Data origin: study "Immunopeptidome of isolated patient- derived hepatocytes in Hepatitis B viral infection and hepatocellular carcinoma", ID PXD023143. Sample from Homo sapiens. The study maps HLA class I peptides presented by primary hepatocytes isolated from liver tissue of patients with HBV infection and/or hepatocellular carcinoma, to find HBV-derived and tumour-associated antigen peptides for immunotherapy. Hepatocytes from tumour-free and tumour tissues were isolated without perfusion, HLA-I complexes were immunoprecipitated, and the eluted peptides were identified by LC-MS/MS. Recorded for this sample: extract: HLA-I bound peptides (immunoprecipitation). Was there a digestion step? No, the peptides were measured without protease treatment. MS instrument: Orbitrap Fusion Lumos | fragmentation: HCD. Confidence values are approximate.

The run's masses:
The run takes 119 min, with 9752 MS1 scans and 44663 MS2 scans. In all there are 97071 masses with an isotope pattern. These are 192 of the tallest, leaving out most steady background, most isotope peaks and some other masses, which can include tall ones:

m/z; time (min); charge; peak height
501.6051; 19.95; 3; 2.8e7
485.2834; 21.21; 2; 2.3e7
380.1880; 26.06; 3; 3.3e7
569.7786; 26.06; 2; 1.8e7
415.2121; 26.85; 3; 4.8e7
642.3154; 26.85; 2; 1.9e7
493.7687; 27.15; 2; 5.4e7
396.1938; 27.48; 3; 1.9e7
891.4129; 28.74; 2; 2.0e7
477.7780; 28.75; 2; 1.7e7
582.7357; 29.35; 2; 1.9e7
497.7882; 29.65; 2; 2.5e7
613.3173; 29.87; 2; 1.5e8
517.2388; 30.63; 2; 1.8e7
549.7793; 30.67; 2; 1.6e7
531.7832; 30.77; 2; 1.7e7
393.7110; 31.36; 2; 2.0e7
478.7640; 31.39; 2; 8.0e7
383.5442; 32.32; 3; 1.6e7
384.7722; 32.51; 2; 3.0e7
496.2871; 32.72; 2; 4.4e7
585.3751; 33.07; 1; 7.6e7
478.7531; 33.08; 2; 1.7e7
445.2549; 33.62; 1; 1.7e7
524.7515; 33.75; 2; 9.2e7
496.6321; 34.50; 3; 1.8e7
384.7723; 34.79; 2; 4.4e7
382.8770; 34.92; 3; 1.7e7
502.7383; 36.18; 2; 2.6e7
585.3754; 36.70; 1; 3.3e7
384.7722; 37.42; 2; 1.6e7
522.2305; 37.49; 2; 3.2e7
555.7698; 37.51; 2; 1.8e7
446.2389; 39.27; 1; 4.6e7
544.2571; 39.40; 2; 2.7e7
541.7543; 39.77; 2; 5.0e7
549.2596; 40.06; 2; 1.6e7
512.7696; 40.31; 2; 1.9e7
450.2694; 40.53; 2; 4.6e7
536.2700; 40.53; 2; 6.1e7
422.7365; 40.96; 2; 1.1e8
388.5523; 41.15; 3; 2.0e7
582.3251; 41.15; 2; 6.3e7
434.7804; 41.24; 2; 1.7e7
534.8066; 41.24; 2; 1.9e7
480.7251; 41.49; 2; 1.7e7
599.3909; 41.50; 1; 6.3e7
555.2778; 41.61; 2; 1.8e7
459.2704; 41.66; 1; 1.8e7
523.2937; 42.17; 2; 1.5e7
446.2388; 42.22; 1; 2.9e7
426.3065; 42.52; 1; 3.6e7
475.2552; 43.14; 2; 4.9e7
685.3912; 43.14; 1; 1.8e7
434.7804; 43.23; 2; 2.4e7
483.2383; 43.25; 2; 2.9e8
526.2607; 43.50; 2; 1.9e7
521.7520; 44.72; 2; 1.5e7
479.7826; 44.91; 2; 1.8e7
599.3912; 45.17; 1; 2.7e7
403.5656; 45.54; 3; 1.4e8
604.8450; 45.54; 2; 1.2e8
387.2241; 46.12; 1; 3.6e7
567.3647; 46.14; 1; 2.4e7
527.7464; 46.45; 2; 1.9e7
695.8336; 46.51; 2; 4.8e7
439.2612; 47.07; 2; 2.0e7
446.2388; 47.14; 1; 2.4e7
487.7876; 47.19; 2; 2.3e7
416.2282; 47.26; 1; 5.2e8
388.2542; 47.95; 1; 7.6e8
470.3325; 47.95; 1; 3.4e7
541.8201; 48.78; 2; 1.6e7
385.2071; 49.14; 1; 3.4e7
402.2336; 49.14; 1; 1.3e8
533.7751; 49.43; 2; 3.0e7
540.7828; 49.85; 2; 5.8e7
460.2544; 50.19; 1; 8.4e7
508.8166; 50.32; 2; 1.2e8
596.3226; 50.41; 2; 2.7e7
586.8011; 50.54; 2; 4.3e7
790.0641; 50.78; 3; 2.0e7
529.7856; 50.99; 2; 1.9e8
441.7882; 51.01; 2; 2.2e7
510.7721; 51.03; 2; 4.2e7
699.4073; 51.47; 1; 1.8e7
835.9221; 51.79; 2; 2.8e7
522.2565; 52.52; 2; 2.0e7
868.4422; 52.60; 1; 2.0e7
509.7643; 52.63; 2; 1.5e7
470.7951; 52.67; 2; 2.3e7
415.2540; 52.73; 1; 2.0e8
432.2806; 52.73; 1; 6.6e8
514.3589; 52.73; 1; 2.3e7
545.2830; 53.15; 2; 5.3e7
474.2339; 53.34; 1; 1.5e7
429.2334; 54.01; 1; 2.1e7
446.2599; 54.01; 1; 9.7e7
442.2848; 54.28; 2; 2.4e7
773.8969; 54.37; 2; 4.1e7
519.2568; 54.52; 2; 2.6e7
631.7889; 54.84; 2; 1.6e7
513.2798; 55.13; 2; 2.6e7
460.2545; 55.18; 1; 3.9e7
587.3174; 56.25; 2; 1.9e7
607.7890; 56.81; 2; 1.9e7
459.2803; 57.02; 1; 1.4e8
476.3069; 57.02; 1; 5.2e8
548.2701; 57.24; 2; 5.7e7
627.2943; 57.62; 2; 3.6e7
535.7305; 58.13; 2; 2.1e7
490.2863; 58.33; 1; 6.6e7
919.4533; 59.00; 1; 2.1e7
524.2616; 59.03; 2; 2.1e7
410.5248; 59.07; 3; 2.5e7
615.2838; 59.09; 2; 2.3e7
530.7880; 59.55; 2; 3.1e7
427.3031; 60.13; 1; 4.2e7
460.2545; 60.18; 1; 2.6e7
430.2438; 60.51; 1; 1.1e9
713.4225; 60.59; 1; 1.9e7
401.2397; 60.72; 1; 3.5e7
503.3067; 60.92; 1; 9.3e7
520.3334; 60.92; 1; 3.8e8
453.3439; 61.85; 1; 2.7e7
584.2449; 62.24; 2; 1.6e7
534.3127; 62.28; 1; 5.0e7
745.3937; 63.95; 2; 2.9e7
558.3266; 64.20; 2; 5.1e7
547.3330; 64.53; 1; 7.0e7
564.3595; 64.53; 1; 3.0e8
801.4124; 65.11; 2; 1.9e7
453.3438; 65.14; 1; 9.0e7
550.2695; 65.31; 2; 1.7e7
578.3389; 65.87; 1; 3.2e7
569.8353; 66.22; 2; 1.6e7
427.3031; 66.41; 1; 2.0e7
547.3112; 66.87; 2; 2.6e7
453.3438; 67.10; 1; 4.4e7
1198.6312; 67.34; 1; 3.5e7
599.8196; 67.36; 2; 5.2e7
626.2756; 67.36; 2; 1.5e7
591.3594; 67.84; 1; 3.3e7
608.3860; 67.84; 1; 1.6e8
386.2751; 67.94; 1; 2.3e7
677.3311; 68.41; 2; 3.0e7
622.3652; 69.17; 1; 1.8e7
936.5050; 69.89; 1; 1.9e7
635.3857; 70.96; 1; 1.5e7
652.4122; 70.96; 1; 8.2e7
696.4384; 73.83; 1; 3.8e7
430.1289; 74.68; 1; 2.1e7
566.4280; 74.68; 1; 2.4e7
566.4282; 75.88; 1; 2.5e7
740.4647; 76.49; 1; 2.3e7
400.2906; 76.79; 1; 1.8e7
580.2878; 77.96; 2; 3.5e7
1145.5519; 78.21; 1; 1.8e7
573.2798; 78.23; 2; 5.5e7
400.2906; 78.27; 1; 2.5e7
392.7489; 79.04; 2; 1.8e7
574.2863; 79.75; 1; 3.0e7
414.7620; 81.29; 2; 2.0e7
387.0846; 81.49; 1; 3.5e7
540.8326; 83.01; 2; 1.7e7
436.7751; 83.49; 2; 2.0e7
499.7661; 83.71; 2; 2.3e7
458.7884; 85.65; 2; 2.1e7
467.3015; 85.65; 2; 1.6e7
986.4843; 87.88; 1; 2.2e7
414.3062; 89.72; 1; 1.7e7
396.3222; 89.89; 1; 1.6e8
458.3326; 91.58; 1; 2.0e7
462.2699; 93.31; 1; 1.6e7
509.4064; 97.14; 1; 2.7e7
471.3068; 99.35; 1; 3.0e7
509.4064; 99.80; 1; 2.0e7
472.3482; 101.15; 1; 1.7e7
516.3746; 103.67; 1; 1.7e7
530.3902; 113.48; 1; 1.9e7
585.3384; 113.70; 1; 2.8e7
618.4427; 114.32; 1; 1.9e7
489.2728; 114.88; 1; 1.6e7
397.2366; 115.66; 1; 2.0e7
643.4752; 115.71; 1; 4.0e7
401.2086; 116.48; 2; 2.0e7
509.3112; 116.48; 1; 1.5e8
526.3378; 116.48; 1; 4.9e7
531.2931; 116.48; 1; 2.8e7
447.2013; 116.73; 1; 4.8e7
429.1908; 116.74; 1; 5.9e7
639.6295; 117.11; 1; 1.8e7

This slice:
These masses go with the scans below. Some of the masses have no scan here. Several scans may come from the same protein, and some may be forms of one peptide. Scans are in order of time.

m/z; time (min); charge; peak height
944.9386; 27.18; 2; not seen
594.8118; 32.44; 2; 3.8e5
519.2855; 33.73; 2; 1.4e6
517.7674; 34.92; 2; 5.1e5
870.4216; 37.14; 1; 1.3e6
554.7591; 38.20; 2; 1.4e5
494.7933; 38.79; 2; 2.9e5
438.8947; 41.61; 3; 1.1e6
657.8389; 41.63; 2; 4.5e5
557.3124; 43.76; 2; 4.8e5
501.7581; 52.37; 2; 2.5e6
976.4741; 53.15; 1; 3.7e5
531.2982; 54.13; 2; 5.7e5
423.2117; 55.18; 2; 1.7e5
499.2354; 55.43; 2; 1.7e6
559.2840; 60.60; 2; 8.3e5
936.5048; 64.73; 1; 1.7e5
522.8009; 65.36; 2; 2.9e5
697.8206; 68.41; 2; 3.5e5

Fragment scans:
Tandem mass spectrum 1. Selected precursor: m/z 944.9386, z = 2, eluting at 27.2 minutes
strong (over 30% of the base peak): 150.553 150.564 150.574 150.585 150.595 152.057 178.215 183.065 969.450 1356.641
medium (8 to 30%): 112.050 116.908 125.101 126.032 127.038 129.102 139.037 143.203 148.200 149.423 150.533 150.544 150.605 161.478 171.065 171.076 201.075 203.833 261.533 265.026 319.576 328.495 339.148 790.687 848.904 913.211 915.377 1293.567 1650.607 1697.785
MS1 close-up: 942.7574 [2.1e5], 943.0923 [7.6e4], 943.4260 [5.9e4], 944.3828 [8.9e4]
Ions assigned: none made
Candidate peptides: not identified

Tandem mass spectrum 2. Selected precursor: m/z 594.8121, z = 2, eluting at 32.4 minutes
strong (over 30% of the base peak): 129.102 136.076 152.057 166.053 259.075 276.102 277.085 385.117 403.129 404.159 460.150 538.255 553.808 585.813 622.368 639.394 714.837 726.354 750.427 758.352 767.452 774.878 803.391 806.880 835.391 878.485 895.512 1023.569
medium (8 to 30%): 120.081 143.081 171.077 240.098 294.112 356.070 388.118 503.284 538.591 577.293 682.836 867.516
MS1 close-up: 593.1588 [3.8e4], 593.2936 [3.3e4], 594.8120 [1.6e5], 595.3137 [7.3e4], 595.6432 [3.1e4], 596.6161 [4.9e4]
Ions assigned: 166.053 [y1], 240.098 [b2-NH3], 276.102 [y2-H2O], 277.085 [y2-NH3], 294.112 [y2], 404.159 [y3-H2O], 503.284 [b8-H2O 2+], 622.368 [b5-NH3], 639.394 [b5], 750.427 [b6-NH3], 767.452 [b6], 867.516 [a7], 878.485 [b7-NH3], 895.512 [b7], 1023.569 [b8]
Candidate peptides: {"QQRLLQQQM[+15.9949]": 0.98}

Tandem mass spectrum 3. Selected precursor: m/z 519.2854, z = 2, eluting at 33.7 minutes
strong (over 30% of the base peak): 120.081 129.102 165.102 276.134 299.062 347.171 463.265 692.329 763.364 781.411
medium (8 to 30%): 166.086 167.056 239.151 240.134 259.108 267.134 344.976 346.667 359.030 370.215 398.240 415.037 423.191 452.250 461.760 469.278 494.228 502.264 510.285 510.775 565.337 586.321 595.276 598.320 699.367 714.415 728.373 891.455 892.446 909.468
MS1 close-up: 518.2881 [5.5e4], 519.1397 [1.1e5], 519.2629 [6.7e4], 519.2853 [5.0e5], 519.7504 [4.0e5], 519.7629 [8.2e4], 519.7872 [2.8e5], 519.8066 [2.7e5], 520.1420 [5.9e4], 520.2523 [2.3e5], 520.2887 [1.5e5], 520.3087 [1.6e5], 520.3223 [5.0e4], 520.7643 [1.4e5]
Ions assigned: 120.081 [imm. F], 166.086 [y1], 239.151 [b2-H2O], 240.134 [b2-NH3], 267.134 [y2], 452.250 [y4], 510.285 [precursor-H2O 2+], 510.775 [precursor-NH3 2+], 565.337 [y5], 586.321 [b5], 714.415 [b6], 781.411 [y7], 891.455 [y8-H2O], 892.446 [y8-NH3], 909.468 [y8]
Candidate peptides: {"KQSELKGTF": 0.99}

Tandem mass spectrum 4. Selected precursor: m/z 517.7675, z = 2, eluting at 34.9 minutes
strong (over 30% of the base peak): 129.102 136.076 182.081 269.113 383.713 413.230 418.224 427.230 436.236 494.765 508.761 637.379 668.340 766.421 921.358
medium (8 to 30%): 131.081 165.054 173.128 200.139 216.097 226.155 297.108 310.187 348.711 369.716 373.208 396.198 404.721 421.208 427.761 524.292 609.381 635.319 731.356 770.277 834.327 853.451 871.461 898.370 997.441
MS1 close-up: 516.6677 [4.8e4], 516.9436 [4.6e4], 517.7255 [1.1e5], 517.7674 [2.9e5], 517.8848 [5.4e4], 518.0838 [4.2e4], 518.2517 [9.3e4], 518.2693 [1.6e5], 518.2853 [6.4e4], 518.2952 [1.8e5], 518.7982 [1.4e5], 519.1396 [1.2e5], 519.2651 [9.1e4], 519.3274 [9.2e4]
Ions assigned: 136.076 [imm. Y], 182.081 [y1], 269.113 [y2], 310.187 [b5-H2O 2+], 383.713 [b6 2+], 396.198 [b3], 418.224 [b7-H2O 2+], 427.230 [b7 2+], 508.761 [precursor-H2O 2+], 524.292 [b4], 609.381 [a5], 637.379 [b5], 766.421 [b6], 853.451 [b7]
Candidate peptides: {"[-17.0265]-QQRKLESY": 0.99}

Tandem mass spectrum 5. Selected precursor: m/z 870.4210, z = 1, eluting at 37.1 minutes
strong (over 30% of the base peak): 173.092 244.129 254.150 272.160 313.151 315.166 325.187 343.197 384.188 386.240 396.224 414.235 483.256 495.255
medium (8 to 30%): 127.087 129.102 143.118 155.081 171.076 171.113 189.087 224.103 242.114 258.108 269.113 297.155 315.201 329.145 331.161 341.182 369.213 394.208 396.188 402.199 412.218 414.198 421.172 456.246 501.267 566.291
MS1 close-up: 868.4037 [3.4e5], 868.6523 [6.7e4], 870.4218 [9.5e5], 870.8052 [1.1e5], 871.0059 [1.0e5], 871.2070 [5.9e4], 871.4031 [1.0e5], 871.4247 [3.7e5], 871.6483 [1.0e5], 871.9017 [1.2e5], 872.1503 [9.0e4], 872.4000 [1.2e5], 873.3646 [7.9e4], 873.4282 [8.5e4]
Ions assigned: 143.118 [a2], 171.113 [b2], 244.129 [int TAA], 269.113 [y2], 272.160 [b3], 315.201 [a4], 325.187 [b4-H2O], 331.161 [int TAAS], 343.197 [b4], 386.240 [a5], 396.224 [b5-H2O], 414.235 [b5], 483.256 [b6-H2O], 501.267 [b6]
Candidate peptides: {"AVTAASTSY": 0.99}

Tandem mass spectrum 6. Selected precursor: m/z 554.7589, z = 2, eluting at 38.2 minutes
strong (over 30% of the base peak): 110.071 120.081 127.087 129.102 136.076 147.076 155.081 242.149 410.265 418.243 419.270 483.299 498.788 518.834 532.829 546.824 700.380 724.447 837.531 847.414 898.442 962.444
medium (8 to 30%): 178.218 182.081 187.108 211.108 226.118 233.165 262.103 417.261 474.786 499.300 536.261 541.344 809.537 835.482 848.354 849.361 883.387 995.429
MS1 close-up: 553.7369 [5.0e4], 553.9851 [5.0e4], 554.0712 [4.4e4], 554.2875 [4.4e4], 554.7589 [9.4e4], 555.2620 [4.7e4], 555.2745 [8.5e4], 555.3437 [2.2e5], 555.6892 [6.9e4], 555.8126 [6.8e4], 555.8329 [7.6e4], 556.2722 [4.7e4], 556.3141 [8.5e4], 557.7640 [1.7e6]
Ions assigned: 120.081 [imm. F], 147.076 [y1], 233.165 [a2], 262.103 [y2], 417.261 [b3], 700.380 [b6], 847.414 [b7], 848.354 [y7], 849.361 [y7 iso1], 898.442 [b8-CH4SO], 962.444 [b8], 995.429 [y8]
Candidate peptides: {"IFRAPDM[+15.9949]DQ": 0.95}

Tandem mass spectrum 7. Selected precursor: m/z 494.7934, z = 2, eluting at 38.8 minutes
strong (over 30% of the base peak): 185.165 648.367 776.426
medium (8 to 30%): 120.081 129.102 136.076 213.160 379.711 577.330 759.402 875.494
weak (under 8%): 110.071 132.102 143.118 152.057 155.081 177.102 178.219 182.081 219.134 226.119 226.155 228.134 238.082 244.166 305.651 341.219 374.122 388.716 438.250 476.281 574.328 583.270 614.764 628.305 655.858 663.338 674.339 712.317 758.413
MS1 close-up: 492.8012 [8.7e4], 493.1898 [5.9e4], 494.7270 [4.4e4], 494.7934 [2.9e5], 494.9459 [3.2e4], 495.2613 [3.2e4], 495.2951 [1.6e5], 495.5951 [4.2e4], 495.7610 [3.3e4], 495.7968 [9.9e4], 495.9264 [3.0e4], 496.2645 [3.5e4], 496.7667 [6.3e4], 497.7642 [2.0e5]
Ions assigned: 132.102 [y1], 185.165 [a2], 213.160 [b2], 219.134 [y2], 228.134 [int VQ], 341.219 [b3], 379.711 [y7-H2O 2+], 388.716 [y7 2+], 438.250 [y8 2+], 476.281 [y4], 577.330 [y5], 648.367 [y6], 758.413 [y7-H2O], 759.402 [y7-NH3], 776.426 [y7], 875.494 [y8]
Candidate peptides: {"IVQATRTSL": 0.99}

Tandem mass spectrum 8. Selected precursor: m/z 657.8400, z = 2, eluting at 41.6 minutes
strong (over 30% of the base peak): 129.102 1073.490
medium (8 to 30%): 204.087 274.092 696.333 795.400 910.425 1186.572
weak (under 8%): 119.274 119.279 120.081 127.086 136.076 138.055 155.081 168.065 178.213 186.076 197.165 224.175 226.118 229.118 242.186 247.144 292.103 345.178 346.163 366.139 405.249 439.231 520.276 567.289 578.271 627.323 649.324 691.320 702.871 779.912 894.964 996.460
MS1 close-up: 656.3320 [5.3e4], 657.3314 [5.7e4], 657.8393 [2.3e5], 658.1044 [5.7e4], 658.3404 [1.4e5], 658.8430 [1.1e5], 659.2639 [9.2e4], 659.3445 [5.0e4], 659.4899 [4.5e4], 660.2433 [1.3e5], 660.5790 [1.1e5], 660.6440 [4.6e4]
Ions assigned: 136.076 [imm. Y], 224.175 [b2-H2O], 229.118 [int VE], 242.186 [b2], 405.249 [b3], 439.231 [y3], 520.276 [b4], 567.289 [y4], 649.324 [precursor-NH3 2+], 696.333 [y5], 795.400 [y6], 910.425 [y7], 1073.490 [y8], 1186.572 [y9]
Candidate peptides: {"KIYDVEQTRY": 0.99}

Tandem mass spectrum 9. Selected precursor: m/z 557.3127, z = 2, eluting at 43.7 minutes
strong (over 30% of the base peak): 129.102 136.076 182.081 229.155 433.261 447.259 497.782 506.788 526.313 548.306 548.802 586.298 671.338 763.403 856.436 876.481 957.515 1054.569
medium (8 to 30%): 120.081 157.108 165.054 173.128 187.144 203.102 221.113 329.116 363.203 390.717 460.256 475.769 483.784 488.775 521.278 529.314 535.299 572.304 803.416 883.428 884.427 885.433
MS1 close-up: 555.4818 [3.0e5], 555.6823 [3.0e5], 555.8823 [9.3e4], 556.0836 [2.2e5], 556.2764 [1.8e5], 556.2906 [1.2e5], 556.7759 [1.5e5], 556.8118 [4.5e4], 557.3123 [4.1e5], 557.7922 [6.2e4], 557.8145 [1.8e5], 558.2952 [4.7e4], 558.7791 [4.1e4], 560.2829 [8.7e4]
Ions assigned: 203.102 [y2-H2O], 221.113 [y2], 390.717 [b6 2+], 447.259 [b7 2+], 488.775 [b8-H2O 2+], 497.782 [b8 2+], 548.306 [precursor-H2O 2+], 548.802 [precursor-NH3 2+], 763.403 [b6-NH3], 876.481 [b7-NH3], 957.515 [y8]
Candidate peptides: {"RPRPSWITT": 0.90}

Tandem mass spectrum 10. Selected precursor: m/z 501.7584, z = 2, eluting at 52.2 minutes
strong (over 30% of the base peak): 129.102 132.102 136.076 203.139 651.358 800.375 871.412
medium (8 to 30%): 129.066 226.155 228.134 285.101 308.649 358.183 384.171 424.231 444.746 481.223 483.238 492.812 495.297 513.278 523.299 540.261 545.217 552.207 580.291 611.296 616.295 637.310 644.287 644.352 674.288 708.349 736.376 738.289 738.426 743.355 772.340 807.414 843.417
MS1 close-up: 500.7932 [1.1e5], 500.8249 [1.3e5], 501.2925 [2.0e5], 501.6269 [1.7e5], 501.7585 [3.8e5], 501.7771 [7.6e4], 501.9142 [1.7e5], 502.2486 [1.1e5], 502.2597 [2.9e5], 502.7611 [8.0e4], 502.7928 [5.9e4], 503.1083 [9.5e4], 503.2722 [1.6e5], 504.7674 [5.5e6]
Ions assigned: 132.102 [y1], 136.076 [imm. Y], 203.139 [y2], 228.134 [int VGA], 384.171 [int HM[+15.9949]V], 481.223 [b4-CH4SO], 483.238 [int HM[+15.9949]VV], 545.217 [b4], 580.291 [b5-CH4SO], 616.295 [a5], 637.310 [int PHM[+15.9949]VVG], 644.287 [b5], 736.376 [b7-CH4SO], 743.355 [b6], 800.375 [b7], 807.414 [b8-CH4SO], 843.417 [a8], 871.412 [b8]
Candidate peptides: {"YPHM[+15.9949]VVGAL": 0.99}

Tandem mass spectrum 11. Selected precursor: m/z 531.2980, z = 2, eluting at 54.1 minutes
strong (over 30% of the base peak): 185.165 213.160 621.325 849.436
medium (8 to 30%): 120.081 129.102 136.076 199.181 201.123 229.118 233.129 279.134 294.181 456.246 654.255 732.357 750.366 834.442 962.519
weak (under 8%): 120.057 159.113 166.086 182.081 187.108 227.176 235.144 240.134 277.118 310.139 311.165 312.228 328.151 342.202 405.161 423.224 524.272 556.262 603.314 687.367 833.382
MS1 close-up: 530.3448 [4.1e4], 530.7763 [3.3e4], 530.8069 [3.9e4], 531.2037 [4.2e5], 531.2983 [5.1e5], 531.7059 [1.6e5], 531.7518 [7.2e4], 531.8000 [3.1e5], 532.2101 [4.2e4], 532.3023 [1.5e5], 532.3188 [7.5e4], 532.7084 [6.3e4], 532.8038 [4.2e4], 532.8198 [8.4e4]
Ions assigned: 120.081 [imm. F], 166.086 [y1], 185.165 [a2], 201.123 [int VE-CO], 213.160 [b2], 229.118 [int VE], 294.181 [y2], 310.139 [int EPT-H2O], 311.165 [y5 2+], 312.228 [b3], 328.151 [int EPT], 342.202 [int IVE], 423.224 [y3], 456.246 [int PTEK], 524.272 [y4], 603.314 [y5-H2O], 621.325 [y5], 732.357 [y6-H2O], 750.366 [y6], 849.436 [y7], 962.519 [y8]
Candidate peptides: {"VIVEPTEKF": 0.99}

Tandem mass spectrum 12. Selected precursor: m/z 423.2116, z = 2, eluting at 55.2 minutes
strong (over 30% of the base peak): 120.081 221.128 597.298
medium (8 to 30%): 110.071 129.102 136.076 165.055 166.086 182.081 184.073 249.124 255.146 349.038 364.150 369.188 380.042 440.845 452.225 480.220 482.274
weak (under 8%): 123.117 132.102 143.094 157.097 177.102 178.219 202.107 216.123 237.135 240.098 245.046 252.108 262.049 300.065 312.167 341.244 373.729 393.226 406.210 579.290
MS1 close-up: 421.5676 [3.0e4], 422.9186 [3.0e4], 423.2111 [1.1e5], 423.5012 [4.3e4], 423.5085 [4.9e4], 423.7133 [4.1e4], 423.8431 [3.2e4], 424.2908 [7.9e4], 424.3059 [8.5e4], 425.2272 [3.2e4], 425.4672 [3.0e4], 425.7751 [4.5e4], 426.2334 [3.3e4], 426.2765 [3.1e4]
Ions assigned: 110.071 [imm. H], 120.081 [imm. F], 221.128 [a2], 237.135 [y2-H2O], 249.124 [b2], 252.108 [int GGH], 255.146 [y2], 312.167 [y3], 364.150 [b3], 369.188 [y4], 482.274 [y5], 579.290 [y6-H2O], 597.298 [y6]
Candidate peptides: {"TFDLGGHV": 0.99}

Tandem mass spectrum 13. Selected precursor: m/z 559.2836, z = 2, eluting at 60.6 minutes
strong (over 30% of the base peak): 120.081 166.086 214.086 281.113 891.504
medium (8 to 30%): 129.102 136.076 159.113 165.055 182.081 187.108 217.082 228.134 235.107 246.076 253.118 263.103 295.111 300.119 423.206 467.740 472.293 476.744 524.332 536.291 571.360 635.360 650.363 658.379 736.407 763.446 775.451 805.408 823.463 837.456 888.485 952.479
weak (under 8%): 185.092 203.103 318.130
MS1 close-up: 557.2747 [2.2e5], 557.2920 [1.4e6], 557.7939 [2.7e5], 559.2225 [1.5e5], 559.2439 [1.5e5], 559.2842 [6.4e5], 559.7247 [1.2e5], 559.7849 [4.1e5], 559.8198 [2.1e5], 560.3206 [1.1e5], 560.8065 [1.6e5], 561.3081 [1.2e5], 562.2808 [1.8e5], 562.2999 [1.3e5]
Ions assigned: 120.081 [imm. F], 166.086 [y1], 185.092 [int TT-H2O], 203.103 [int TT], 217.082 [int TD], 263.103 [y2-H2O], 281.113 [y2], 295.111 [b2], 300.119 [int TTD-H2O], 318.130 [int TTD], 423.206 [b3], 467.740 [b8-H2O 2+], 472.293 [b4-CH4SO], 476.744 [b8 2+], 536.291 [b4], 571.360 [b5-CH4SO], 635.360 [b5], 736.407 [b6], 823.463 [y7], 837.456 [b7], 888.485 [b8-CH4SO], 952.479 [b8]
Candidate peptides: {"FM[+15.9949]KIVTTDF": 0.99}

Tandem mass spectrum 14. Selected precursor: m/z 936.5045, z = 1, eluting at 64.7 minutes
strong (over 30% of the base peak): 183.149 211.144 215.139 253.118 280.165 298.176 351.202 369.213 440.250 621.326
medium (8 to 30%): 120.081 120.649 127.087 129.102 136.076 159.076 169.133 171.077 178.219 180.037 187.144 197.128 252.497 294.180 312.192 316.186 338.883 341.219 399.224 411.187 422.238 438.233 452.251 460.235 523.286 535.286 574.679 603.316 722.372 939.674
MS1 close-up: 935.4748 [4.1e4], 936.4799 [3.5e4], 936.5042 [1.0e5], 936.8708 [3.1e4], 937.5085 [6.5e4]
Ions assigned: 136.076 [imm. Y], 187.144 [a2], 215.139 [b2], 253.118 [y2], 280.165 [int PIS-H2O], 294.180 [int LTP-H2O], 298.176 [int PIS], 312.192 [int LTP], 316.186 [b3], 369.213 [int PISA], 399.224 [int TPIS], 411.187 [y4], 440.250 [int PISAA], 603.316 [y6-H2O], 621.326 [y6], 722.372 [y7]
Candidate peptides: {"TLTPISAAY": 0.90}

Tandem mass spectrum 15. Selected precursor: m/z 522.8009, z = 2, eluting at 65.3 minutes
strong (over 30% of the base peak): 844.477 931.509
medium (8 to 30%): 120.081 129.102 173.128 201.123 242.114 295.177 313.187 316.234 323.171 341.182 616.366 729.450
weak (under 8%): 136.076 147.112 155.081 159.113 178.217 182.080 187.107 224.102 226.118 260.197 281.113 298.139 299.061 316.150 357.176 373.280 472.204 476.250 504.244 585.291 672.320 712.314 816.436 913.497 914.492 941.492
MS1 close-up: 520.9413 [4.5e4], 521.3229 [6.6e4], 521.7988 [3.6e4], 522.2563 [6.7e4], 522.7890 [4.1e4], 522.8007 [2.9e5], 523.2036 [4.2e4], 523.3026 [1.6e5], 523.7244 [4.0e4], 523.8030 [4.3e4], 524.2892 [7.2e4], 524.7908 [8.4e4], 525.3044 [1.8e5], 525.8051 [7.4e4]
Ions assigned: 129.102 [y1-H2O], 147.112 [y1], 173.128 [a2], 201.123 [b2], 260.197 [y2], 298.139 [b3-H2O], 316.150 [b3], 357.176 [int LNE], 373.280 [y3], 472.204 [int DLNE], 616.366 [y5], 672.320 [b6], 729.450 [y6], 844.477 [y7], 913.497 [y8-H2O], 931.509 [y8]
Candidate peptides: {"ISDLNELLK": 0.99}

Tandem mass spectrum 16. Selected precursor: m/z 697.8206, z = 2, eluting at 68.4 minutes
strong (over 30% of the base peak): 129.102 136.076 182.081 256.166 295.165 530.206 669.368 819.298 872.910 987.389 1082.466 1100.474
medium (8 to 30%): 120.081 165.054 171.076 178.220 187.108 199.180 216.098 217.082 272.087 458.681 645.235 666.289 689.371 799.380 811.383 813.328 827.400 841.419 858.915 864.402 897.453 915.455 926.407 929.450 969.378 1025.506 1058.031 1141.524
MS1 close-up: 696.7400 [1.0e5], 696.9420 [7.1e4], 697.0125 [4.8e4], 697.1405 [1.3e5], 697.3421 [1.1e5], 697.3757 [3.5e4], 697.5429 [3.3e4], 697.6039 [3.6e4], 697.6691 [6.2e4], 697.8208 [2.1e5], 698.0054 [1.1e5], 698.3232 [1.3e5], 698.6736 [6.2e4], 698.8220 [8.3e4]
Ions assigned: 136.076 [imm. Y], 182.081 [y1], 217.082 [int TD], 272.087 [b3-H2O], 295.165 [y2], 530.206 [int PTTDD], 819.298 [b8], 969.378 [b10-H2O], 987.389 [b10], 1082.466 [b11-H2O], 1100.474 [b11]
Candidate peptides: {"SSDPTTDDPALLY": 0.90}

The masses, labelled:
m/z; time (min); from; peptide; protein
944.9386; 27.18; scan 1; unlabelled; -
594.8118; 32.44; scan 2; QQRLLQQQM[+15.9949]; EP300
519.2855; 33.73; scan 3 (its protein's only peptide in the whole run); KQSELKGTF; CLEC1B (rests on one peptide)
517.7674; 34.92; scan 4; [-17.0265]-QQRKLESY; TENT5A
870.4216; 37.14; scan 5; AVTAASTSY; RBM4
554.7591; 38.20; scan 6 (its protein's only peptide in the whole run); IFRAPDM[+15.9949]DQ; MTARC2 (rests on one peptide)
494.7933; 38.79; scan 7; IVQATRTSL; ATF7IP
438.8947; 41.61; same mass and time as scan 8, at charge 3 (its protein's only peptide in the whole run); KIYDVEQTRY; IQGAP2 (rests on one peptide)
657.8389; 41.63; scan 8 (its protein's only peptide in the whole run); KIYDVEQTRY; IQGAP2 (rests on one peptide)
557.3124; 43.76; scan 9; RPRPSWITT; PRCP
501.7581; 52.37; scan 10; YPHM[+15.9949]VVGAL; PRCP
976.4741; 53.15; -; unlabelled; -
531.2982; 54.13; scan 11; VIVEPTEKF; C3
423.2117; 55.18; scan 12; TFDLGGHV; SAR1B
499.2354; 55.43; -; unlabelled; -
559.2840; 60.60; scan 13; FM[+15.9949]KIVTTDF; PRCP
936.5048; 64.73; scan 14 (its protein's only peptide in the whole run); TLTPISAAY; ATIC (rests on one peptide)
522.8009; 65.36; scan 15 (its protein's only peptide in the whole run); ISDLNELLK; MRPL12 (rests on one peptide)
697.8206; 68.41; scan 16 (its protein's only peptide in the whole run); SSDPTTDDPALLY; PAQR7 (rests on one peptide)

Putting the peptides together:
- Scans 9, 10 and 13: 3 peptides of Lysosomal Pro-X carboxypeptidase (PRCP, P42785). These scans cover residues 192-200, 218-226 and 401-409 of its 496 residues.